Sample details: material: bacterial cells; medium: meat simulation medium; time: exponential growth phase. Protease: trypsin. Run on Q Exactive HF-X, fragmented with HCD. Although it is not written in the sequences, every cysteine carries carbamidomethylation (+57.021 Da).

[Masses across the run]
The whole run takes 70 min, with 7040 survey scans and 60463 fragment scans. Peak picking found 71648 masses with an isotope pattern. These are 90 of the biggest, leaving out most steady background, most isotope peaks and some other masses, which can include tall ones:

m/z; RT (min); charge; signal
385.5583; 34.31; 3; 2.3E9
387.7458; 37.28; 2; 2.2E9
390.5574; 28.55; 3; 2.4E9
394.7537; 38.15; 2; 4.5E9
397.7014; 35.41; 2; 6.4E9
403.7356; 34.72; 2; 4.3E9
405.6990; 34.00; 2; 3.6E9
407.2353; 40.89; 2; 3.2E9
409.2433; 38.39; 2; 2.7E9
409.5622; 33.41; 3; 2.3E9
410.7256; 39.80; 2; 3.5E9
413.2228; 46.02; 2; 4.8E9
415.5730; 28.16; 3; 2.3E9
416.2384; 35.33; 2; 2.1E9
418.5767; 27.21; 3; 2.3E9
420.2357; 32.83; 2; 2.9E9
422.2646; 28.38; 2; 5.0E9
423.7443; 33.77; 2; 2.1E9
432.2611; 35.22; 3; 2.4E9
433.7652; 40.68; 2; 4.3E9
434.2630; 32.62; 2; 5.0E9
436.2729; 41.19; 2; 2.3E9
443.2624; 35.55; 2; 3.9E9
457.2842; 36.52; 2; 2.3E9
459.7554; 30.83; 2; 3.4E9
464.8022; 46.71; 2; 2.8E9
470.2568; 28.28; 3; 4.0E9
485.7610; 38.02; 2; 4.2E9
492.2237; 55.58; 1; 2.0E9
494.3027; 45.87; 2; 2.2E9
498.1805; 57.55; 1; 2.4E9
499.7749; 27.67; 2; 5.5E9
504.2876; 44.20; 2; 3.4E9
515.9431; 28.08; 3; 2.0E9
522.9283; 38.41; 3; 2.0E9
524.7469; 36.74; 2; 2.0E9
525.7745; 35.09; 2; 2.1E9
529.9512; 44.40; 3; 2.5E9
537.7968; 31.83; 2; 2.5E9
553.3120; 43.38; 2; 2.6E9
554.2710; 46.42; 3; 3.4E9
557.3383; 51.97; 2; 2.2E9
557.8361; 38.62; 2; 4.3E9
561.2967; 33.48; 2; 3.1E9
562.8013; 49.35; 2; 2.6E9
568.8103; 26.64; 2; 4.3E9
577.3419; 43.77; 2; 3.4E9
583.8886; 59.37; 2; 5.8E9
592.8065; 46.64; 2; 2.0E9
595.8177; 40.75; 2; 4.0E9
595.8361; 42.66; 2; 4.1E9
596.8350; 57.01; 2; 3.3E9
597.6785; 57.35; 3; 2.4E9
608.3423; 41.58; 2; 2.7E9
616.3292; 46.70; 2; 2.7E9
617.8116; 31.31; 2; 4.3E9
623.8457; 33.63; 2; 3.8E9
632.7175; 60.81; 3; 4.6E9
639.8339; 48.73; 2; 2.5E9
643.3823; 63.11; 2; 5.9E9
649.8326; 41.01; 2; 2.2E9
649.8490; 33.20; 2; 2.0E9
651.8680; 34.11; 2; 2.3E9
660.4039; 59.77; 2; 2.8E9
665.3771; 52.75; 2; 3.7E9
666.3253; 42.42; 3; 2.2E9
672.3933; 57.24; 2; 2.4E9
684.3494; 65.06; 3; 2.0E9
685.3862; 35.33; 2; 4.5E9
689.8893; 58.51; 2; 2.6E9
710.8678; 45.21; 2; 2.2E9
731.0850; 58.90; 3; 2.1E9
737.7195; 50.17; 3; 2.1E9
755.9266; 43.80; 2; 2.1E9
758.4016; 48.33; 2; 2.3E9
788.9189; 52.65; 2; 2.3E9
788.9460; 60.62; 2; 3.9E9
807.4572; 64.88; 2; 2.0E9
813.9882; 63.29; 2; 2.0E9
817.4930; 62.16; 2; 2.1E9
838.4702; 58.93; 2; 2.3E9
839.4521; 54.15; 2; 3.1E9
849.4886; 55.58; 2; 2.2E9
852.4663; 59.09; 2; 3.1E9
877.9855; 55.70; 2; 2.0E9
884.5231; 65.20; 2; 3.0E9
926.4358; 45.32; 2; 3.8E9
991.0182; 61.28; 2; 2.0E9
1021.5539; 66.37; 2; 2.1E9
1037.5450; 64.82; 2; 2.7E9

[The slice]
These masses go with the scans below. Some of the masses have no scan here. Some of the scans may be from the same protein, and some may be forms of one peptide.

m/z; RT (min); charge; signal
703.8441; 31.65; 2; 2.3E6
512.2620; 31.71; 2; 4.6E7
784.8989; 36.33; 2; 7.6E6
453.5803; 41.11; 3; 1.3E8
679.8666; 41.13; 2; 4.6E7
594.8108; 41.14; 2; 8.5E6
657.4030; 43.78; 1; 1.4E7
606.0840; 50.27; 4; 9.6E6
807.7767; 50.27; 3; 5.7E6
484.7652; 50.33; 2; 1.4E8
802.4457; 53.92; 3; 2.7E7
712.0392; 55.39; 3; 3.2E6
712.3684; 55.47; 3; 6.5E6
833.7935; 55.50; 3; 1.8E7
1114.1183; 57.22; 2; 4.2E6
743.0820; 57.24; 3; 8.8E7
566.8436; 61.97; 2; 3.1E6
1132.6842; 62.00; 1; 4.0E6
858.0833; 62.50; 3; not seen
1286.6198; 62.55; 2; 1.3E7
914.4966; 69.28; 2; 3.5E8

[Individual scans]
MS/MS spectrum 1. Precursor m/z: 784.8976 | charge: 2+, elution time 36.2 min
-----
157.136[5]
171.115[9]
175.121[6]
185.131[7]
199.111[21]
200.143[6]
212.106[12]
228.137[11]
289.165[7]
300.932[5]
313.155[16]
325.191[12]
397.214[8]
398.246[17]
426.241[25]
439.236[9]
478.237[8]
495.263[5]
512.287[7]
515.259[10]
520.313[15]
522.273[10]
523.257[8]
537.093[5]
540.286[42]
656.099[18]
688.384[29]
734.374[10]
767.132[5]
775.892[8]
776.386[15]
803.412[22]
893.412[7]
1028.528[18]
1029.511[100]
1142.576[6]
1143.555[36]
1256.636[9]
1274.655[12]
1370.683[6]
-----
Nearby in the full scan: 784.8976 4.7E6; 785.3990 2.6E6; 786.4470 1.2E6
Interpretation: TPNLNPEN[+0.9840]SQAINR [secure]
From: Pyruvate carboxylase (CNY62_02285, A0A1D2LTM3)
Labelled peaks:
175.121  y1
289.165  y2
688.384  y6
803.412  y7
1029.511  y9
515.259  y9^2
1143.555  y10
1256.636  y11
1370.683  y12
734.374  y13^2
199.111  b2
313.155  b3
426.241  b4
540.286  b5
522.273  b5-H2O
523.257  b5-NH3
171.115  a2
398.246  a4
512.287  a5
775.892  parent-H2O^2
776.386  parent-NH3^2
157.136  int. AI-CO
185.131  int. AI
200.143  int. NL-CO
212.106  int. PN
228.137  int. NL
325.191  int. PNL
439.236  int. PNLN

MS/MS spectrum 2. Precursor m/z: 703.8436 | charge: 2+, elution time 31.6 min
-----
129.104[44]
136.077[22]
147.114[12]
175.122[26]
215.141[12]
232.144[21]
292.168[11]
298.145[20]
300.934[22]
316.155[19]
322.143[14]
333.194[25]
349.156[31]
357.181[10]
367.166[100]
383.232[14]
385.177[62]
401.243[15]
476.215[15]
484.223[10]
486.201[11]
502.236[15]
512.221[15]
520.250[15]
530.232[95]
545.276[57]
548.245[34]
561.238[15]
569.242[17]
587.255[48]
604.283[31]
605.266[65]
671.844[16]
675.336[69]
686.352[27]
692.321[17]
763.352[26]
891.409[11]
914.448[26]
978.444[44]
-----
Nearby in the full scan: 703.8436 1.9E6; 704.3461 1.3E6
Interpretation: LN[+0.9840]SISQAM[+15.9949]PDGTR [secure]
From: Pyruvate carboxylase (CNY62_02285, A0A1D2LTM3)
Labelled peaks:
175.122  y1
333.194  y3
545.276  y5
692.321  y6
763.352  y7
891.409  y8
978.444  y9
316.155  b3
914.448  y9-CH4SO
298.145  b3-H2O
671.844  parent-CH4SO^2

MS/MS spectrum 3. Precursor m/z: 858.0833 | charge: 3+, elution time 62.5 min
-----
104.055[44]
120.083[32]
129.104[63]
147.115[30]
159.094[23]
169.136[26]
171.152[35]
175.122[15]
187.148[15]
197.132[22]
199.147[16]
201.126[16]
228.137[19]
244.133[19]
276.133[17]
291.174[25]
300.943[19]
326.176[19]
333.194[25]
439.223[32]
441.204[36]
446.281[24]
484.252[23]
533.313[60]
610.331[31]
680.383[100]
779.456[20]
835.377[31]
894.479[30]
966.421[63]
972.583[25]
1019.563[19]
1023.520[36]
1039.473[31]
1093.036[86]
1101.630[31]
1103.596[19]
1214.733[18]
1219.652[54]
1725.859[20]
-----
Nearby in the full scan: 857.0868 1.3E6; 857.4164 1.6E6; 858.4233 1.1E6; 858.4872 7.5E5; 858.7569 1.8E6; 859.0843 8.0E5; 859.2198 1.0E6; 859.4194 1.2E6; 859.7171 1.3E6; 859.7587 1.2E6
Interpretation: VVGDMALFMVQNDLDEENIYEK [uncertain]
From: Pyruvate carboxylase (CNY62_02285, A0A1D2LTM3), if the peptide is right
Labelled peaks:
147.115  y1
439.223  y3
1039.473  y8
199.147  b2
171.152  a2
104.055  M immonium
120.083  F immonium

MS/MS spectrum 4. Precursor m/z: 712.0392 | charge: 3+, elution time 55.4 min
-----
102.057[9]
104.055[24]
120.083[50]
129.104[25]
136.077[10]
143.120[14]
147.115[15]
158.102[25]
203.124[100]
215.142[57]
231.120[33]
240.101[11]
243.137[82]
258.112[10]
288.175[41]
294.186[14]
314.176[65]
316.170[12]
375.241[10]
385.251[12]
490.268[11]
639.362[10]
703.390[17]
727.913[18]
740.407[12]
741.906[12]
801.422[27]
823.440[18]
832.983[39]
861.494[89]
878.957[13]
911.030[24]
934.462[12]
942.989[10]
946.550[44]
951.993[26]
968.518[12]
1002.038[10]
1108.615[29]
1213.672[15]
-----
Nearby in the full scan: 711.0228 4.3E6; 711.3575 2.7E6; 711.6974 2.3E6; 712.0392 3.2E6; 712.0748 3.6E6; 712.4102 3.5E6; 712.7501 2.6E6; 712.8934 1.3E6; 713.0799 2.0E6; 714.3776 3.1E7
Interpretation: MVEQYGDLTKLDTPTFFK picked at isotope +1 [probable]
From: Pyruvate carboxylase (CNY62_02285, A0A1D2LTM3)
Labelled peaks:
147.115  y1
294.186  y2
639.362  y5
740.407  y6
968.518  y8
741.906  y13^2
823.440  y14^2
951.993  y16^2
231.120  b2
129.104  y1-H2O
878.957  y15-NH3^2
942.989  y16-H2O^2
203.124  a2
102.057  E immonium
104.055  M immonium
120.083  F immonium
136.077  Y immonium

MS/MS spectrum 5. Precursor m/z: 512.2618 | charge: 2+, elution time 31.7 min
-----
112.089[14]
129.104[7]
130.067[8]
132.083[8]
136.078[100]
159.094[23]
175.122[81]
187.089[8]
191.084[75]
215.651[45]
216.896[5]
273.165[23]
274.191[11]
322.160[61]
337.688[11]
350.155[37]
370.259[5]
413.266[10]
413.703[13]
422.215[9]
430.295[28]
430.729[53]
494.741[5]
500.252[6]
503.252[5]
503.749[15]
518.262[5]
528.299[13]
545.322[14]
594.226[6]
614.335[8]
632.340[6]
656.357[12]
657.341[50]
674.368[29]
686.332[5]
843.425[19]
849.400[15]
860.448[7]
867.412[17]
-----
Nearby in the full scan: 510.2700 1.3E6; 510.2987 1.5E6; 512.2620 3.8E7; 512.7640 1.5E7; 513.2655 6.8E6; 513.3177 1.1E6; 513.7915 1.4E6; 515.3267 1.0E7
Interpretation: YWEDVRR [secure]
From: Pyruvate carboxylase (CNY62_02285, A0A1D2LTM3)
Labelled peaks:
175.122  y1
430.295  y3
545.322  y4
273.165  y4^2
674.368  y5
337.688  y5^2
860.448  y6
430.729  y6^2
350.155  b2
594.226  b4
849.400  b6
413.266  y3-NH3
528.299  y4-NH3
656.357  y5-H2O
657.341  y5-NH3
843.425  y6-NH3
422.215  y6-NH3^2
322.160  a2
503.252  parent-H2O^2
503.749  parent-NH3^2
500.252  int. EDVR
112.089  R-NH3 immonium
136.078  Y immonium
159.094  W immonium

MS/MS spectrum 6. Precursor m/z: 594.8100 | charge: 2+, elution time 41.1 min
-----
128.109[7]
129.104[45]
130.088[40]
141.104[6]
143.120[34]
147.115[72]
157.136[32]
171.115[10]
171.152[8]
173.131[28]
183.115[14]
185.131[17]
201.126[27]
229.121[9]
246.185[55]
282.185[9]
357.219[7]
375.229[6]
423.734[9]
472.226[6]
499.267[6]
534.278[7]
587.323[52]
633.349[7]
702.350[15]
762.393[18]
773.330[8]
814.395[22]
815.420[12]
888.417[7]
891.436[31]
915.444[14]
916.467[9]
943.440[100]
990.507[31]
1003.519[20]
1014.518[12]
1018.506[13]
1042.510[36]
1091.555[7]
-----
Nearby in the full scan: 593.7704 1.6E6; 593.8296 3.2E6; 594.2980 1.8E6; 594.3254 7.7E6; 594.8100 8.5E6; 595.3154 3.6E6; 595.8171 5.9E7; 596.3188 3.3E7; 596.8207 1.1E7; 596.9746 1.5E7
Interpretation: GLGDRWEEVK [secure]
From: Pyruvate carboxylase (CNY62_02285, A0A1D2LTM3)
Labelled peaks:
147.115  y1
246.185  y2
375.229  y3
423.734  y6^2
1018.506  y8
171.115  b2
499.267  b5
814.395  b7
943.440  b8
472.226  b8^2
1042.510  b9
129.104  y1-H2O
130.088  y1-NH3
357.219  y3-H2O
143.120  a2
915.444  a8
1014.518  a9
201.126  int. EV-CO
229.121  int. EV

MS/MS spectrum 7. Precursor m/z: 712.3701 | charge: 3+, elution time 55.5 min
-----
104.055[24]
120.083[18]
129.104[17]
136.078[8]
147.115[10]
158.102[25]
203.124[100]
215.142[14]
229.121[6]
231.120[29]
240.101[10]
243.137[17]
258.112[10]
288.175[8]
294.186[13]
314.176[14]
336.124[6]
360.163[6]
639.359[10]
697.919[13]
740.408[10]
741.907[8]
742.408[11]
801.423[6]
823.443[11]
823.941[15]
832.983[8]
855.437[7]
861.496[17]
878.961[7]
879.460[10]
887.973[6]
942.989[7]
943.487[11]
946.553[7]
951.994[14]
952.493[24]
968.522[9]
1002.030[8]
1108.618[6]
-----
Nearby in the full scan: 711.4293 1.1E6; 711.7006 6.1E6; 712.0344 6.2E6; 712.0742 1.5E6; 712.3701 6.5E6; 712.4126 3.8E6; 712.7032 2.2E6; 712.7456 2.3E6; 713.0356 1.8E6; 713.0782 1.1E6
Interpretation: MVEQYGDLTKLDTPTFFK picked at isotope +2 [secure]
From: Pyruvate carboxylase (CNY62_02285, A0A1D2LTM3)
Labelled peaks:
147.115  y1
294.186  y2
639.359  y5
740.408  y6
855.437  y7
968.522  y8
741.907  y13^2
823.443  y14^2
951.994  y16^2
231.120  b2
360.163  b3
129.104  y1-H2O
878.961  y15-NH3^2
942.989  y16-H2O^2
943.487  y16-NH3^2
203.124  a2
215.142  int. LT
229.121  int. VE
240.101  int. EQ-H2O
258.112  int. EQ
336.124  int. YGD
104.055  M immonium
120.083  F immonium
136.078  Y immonium
742.408  y13^2 isotope
823.941  y14^2 isotope
879.460  y15-NH3^2 isotope
952.493  y16^2 isotope

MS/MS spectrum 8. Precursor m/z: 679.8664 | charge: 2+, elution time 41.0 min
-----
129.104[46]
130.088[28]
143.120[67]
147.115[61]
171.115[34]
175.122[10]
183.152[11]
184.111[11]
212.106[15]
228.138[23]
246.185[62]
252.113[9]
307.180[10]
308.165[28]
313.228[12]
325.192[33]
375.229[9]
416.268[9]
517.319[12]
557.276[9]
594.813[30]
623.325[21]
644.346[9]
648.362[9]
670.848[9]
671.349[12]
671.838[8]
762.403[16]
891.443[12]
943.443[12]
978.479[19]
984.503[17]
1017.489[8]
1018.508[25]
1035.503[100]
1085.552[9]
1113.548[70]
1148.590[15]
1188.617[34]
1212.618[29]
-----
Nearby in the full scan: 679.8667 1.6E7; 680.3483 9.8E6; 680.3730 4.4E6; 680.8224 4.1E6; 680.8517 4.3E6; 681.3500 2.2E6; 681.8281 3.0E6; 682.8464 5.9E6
Against scan 6, this peptide measures about 170.11 Da heavier. The two peak together, so the shorter may have broken off the longer in the ion source. Shared peaks include scan 6's y1, y2, y3 and y8. Shifted by that mass, divided by the ion's charge: scan 6's b7 to 984.503 (b9 here), b8 to 1113.548 (b10 here), b8^2 to 557.276 (b10^2 here), b9 to 1212.618 (b11 here).
Interpretation: AVGLGDRWEEVK [secure]
From: Pyruvate carboxylase (CNY62_02285, A0A1D2LTM3)
Labelled peaks:
147.115  y1
246.185  y2
375.229  y3
1018.508  y8
1188.617  y10
594.813  y10^2
644.346  y11^2
171.115  b2
228.138  b3
984.503  b9
1113.548  b10
557.276  b10^2
1212.618  b11
129.104  y1-H2O
130.088  y1-NH3
143.120  a2
1085.552  a10
671.349  parent-NH3^2
Likely interfering peptide: NPIGSENMTGLAR, charge 2, m/z 680.35; its peaks: y1 175.122, b2 212.106, b3 325.192, y4 416.268, y5 517.319, y6 648.362, y7 762.403, y8 891.443, y9 978.479, y10 1035.503, y11 1148.590

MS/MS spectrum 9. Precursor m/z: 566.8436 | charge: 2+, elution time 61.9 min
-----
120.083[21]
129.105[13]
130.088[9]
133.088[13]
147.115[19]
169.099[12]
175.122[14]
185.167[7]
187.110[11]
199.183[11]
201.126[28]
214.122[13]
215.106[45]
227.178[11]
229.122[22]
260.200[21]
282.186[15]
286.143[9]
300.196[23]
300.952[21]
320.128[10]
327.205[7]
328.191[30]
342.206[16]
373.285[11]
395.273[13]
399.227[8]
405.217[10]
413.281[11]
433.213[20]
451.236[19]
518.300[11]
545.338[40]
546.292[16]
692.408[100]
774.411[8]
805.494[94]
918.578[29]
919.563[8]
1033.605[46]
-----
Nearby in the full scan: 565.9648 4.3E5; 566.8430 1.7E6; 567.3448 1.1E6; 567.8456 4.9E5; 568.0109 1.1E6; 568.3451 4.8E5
Interpretation: VN[+0.9840]LLFGDIIK [secure]
From: Pyruvate carboxylase (CNY62_02285, A0A1D2LTM3)
Labelled peaks:
147.115  y1
260.200  y2
373.285  y3
545.338  y5
692.408  y6
805.494  y7
918.578  y8
1033.605  y9
215.106  b2
328.191  b3
129.105  y1-H2O
130.088  y1-NH3
187.110  a2
300.196  a3
199.183  int. LL-CO
201.126  int. N[+0.9840]L-CO
227.178  int. LL
229.122  int. N[+0.9840]L
286.143  int. GDI
320.128  int. FGD
342.206  int. N[+0.9840]LL
399.227  int. GDII
433.213  int. LFGD
120.083  F immonium

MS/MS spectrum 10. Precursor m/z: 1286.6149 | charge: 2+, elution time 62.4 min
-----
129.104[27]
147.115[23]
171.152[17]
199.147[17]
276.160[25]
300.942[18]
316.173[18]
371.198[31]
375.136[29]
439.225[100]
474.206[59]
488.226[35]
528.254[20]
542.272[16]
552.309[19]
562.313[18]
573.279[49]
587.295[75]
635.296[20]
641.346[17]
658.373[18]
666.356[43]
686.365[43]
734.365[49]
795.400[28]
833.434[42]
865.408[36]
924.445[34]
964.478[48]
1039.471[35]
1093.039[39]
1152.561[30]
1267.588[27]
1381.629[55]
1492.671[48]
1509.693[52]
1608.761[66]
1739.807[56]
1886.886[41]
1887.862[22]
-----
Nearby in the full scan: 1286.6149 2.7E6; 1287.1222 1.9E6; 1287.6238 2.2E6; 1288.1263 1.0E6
Interpretation: VVGDMALFMVQNDLDEENIYEK [secure]
From: Pyruvate carboxylase (CNY62_02285, A0A1D2LTM3)
Labelled peaks:
147.115  y1
276.160  y2
439.225  y3
552.309  y4
666.356  y5
795.400  y6
924.445  y7
1039.471  y8
1152.561  y9
1267.588  y10
1381.629  y11
1509.693  y12
1608.761  y13
1739.807  y14
1886.886  y15
199.147  b2
371.198  b4
573.279  b6
686.365  b7
833.434  b8
964.478  b9
129.104  y1-H2O
1492.671  y12-NH3
171.152  a2
658.373  a7
316.173  int. MAL
375.136  int. GDMA

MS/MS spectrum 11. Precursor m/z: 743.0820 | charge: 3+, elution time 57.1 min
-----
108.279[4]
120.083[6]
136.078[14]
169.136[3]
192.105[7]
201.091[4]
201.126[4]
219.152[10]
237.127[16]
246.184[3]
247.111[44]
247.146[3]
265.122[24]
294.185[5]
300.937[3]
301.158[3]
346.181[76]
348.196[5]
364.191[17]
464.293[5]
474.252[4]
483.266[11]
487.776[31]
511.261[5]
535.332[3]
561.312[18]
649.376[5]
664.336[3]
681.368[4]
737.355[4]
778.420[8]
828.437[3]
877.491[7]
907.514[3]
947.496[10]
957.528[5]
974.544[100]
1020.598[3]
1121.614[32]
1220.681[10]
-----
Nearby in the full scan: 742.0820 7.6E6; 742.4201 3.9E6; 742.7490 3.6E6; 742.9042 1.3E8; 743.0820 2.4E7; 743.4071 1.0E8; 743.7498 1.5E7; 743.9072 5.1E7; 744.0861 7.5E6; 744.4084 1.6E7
Interpretation: EAITVRPGTLLEPINFDDVK [probable]
From: Pyruvate carboxylase (CNY62_02285, A0A1D2LTM3)
Labelled peaks:
246.184  y2
737.355  y6
947.496  y8
474.252  y8^2
957.528  y17^2
201.091  b2
907.514  b9-H2O
1020.598  b10-H2O
120.083  F immonium
Likely interfering peptide: YTVFPVENAGIFK, charge 2, m/z 742.91; its peaks: b2 265.122, y2 294.185, b3 364.191, y4 464.293, b4 511.261, y5 535.332, y6 649.376, y7 778.420, y8 877.491, y9 974.544, y10 1121.614, y11 1220.681

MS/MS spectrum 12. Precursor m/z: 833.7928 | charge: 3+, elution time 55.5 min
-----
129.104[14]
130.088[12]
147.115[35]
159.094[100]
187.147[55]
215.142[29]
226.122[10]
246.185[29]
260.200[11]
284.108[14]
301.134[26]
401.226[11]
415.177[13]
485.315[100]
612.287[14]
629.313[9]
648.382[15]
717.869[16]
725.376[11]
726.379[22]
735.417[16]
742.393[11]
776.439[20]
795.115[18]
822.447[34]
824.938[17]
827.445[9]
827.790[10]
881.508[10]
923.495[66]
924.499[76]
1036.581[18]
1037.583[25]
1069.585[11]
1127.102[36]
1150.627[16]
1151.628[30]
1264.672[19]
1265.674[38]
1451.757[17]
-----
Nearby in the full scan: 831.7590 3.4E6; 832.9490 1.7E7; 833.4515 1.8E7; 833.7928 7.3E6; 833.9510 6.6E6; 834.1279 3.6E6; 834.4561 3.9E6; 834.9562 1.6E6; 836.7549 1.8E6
Interpretation: DREAITVRPGTLLEPINFDDVK picked at isotope +1 [uncertain]
From: Pyruvate carboxylase (CNY62_02285, A0A1D2LTM3), if the peptide is right
Labelled peaks:
147.115  y1
246.185  y2
795.115  y21^3
776.439  b14^2
881.508  b16^2
1069.585  b19^2
1127.102  b20^2
129.104  y1-H2O
130.088  y1-NH3
924.499  b8-NH3
827.790  parent-NH3^3

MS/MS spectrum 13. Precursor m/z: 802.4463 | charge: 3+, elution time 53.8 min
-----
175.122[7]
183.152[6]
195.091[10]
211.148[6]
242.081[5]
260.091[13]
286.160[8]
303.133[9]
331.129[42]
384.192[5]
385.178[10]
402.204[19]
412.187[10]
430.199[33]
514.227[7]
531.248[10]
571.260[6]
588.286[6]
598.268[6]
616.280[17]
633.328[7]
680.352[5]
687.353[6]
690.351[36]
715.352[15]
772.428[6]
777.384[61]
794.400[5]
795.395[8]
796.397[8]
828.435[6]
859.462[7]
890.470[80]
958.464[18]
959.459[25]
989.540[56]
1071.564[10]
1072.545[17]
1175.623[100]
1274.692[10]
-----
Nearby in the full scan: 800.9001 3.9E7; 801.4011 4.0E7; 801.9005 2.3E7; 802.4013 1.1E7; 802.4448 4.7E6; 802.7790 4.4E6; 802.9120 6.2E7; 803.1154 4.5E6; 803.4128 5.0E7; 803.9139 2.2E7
Interpretation: GHVGATMPGSVLQVLVSPGDKVEK [uncertain]
From: Pyruvate carboxylase (CNY62_02285, A0A1D2LTM3), if the peptide is right
Labelled peaks:
772.428  y7
859.462  y8
195.091  b2

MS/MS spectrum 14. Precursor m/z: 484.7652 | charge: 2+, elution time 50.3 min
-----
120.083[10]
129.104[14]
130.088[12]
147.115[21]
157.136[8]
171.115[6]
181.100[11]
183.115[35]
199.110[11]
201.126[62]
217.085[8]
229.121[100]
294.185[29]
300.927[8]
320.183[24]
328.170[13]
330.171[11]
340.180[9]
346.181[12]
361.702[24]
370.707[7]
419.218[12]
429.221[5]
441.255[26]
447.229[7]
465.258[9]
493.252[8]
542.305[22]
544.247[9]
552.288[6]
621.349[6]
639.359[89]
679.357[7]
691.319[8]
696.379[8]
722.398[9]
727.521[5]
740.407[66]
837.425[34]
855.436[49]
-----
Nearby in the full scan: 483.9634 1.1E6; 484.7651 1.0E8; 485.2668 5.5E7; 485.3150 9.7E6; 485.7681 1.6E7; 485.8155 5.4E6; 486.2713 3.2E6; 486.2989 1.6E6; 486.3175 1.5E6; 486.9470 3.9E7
Interpretation: LDTPTFFK [secure]
From: Pyruvate carboxylase (CNY62_02285, A0A1D2LTM3)
Labelled peaks:
147.115  y1
294.185  y2
441.255  y3
542.305  y4
639.359  y5
320.183  y5^2
740.407  y6
370.707  y6^2
855.436  y7
229.121  b2
330.171  b3
129.104  y1-H2O
130.088  y1-NH3
621.349  y5-H2O
722.398  y6-H2O
361.702  y6-H2O^2
837.425  y7-H2O
419.218  y7-H2O^2
201.126  a2
171.115  int. TP-CO
181.100  int. TP-H2O
199.110  int. TP
217.085  int. DT
328.170  int. PTF-H2O
346.181  int. PTF
447.229  int. TPTF
493.252  int. PTFF
120.083  F immonium

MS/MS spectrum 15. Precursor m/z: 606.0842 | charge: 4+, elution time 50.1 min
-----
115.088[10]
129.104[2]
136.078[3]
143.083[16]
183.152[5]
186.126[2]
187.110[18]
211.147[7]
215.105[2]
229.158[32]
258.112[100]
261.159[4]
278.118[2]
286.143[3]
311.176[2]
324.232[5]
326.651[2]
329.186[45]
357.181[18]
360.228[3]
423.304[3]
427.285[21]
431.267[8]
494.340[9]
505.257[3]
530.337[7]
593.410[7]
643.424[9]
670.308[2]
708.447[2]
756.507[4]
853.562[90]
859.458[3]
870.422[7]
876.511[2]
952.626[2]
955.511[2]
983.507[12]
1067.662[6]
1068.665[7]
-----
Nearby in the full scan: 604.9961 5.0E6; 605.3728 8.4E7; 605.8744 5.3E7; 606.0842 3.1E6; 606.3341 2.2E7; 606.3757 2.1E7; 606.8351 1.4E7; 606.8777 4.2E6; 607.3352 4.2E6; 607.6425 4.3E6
Interpretation: GHVGATM[+15.9949]PGSVLQVLVSPGDKVEK [uncertain]
From: Pyruvate carboxylase (CNY62_02285, A0A1D2LTM3), if the peptide is right
Labelled peaks:
859.458  y8
876.511  y17^2
670.308  b7
329.186  y6-H2O^2
505.257  b6-H2O
326.651  b7-H2O^2

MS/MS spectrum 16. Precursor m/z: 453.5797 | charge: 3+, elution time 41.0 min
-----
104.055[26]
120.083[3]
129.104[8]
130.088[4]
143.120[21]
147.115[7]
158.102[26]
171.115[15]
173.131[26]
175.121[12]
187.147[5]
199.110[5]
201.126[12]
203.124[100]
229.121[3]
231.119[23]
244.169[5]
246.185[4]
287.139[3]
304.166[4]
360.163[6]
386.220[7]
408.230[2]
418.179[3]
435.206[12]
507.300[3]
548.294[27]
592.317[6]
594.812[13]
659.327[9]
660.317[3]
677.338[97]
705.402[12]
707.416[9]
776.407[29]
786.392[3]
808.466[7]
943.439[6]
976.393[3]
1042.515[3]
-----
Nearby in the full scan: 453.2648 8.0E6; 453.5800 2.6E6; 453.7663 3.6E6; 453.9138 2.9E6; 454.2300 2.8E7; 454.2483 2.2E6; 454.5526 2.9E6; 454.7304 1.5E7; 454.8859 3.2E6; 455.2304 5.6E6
The same neutral mass as scan 8, in a different charge state and at about the same time. Shared peaks include scan 8's b2, y1, y2 and y10^2.
Interpretation: AVGLGDRWEEVK [probable]
From: Pyruvate carboxylase (CNY62_02285, A0A1D2LTM3)
Labelled peaks:
147.115  y1
246.185  y2
594.812  y10^2
171.115  b2
130.088  y1-NH3
143.120  a2

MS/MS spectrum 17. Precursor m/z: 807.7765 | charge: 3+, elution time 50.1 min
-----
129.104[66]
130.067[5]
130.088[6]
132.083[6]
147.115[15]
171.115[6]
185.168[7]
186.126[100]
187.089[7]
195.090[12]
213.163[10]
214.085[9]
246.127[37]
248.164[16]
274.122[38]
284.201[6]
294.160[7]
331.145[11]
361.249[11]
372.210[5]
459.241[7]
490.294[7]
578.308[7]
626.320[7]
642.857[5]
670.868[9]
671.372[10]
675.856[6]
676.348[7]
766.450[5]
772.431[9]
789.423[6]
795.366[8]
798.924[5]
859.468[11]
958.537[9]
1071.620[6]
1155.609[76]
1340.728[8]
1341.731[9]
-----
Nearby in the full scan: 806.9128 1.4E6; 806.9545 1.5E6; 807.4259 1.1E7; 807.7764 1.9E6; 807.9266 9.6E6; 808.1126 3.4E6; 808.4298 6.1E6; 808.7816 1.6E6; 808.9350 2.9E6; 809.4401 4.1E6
Interpretation: GHVGATM[+15.9949]PGSVLQVLVSPGDKVEK [probable]
From: Pyruvate carboxylase (CNY62_02285, A0A1D2LTM3)
Labelled peaks:
147.115  y1
772.431  y7
859.468  y8
958.537  y9
1071.620  y10
195.090  b2
294.160  b3
626.320  b13^2
675.856  b14^2
129.104  y1-H2O
130.088  y1-NH3

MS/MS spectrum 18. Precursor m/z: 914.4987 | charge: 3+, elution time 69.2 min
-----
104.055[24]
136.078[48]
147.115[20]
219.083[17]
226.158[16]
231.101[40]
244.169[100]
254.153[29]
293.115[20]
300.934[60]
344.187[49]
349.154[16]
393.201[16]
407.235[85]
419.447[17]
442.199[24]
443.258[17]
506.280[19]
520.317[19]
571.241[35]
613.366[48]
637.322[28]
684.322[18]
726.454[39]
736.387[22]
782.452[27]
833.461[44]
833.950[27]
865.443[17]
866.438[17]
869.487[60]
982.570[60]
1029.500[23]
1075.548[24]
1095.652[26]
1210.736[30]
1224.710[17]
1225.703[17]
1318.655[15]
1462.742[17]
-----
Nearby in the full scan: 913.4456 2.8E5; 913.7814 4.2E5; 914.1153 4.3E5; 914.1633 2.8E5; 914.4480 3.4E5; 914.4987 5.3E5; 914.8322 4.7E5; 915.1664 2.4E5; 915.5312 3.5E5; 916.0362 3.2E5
Interpretation: TELVGLIGYEPSEQEIISYVLYPK picked at isotope +1 [secure]
From: Pyruvate carboxylase (CNY62_02285, A0A1D2LTM3)
Labelled peaks:
147.115  y1
244.169  y2
407.235  y3
520.317  y4
782.452  y6
869.487  y7
982.570  y8
1095.652  y9
1224.710  y10
833.461  y14^2
231.101  b2
344.187  b3
443.258  b4
613.366  b6
726.454  b7
226.158  y2-H2O
293.115  int. YE
442.199  int. PSEQ
571.241  int. PSEQE
136.078  Y immonium
1225.703  y10 isotope

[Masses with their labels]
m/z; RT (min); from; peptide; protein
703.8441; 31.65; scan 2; LN[+0.9840]SISQAM[+15.9949]PDGTR; Pyruvate carboxylase (A0A1D2LTM3)
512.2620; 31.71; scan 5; YWEDVRR; Pyruvate carboxylase (A0A1D2LTM3)
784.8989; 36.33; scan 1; TPNLNPEN[+0.9840]SQAINR; Pyruvate carboxylase (A0A1D2LTM3)
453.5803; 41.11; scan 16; AVGLGDRWEEVK; Pyruvate carboxylase (A0A1D2LTM3)
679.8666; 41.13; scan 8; AVGLGDRWEEVK; Pyruvate carboxylase (A0A1D2LTM3)
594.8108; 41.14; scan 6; GLGDRWEEVK; Pyruvate carboxylase (A0A1D2LTM3)
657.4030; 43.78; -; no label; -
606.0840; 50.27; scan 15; GHVGATM[+15.9949]PGSVLQVLVSPGDKVEK (uncertain); Pyruvate carboxylase (A0A1D2LTM3), if the peptide is right
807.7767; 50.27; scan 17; GHVGATM[+15.9949]PGSVLQVLVSPGDKVEK; Pyruvate carboxylase (A0A1D2LTM3)
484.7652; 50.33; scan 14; LDTPTFFK; Pyruvate carboxylase (A0A1D2LTM3)
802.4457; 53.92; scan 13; GHVGATMPGSVLQVLVSPGDKVEK (uncertain); Pyruvate carboxylase (A0A1D2LTM3), if the peptide is right
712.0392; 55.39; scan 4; MVEQYGDLTKLDTPTFFK picked at isotope +1; Pyruvate carboxylase (A0A1D2LTM3)
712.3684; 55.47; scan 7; MVEQYGDLTKLDTPTFFK picked at isotope +2; Pyruvate carboxylase (A0A1D2LTM3)
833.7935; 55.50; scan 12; DREAITVRPGTLLEPINFDDVK picked at isotope +1 (uncertain); Pyruvate carboxylase (A0A1D2LTM3), if the peptide is right
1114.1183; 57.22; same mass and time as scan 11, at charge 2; EAITVRPGTLLEPINFDDVK; Pyruvate carboxylase (A0A1D2LTM3)
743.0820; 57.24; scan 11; EAITVRPGTLLEPINFDDVK; Pyruvate carboxylase (A0A1D2LTM3)
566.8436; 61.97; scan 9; VN[+0.9840]LLFGDIIK; Pyruvate carboxylase (A0A1D2LTM3)
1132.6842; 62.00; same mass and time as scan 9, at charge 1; VN[+0.9840]LLFGDIIK; Pyruvate carboxylase (A0A1D2LTM3)
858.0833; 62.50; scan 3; VVGDMALFMVQNDLDEENIYEK (uncertain); Pyruvate carboxylase (A0A1D2LTM3), if the peptide is right
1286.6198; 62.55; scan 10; VVGDMALFMVQNDLDEENIYEK; Pyruvate carboxylase (A0A1D2LTM3)
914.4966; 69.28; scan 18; TELVGLIGYEPSEQEIISYVLYPK picked at isotope +1; Pyruvate carboxylase (A0A1D2LTM3)

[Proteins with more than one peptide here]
- Scans 1, 2, 4, 5, 6, 7, 8, 9, 10, 11, 14, 16, 17 and 18: 12 peptides of Pyruvate carboxylase (CNY62_02285, A0A1D2LTM3). These scans cover residues 791-811, 846-857, 863-872, 879-900, 938-981, 989-1006, 1028-1040 and 1076-1099 of its 1144 residues. Scans 3, 12, 13 and 15 may belong here too.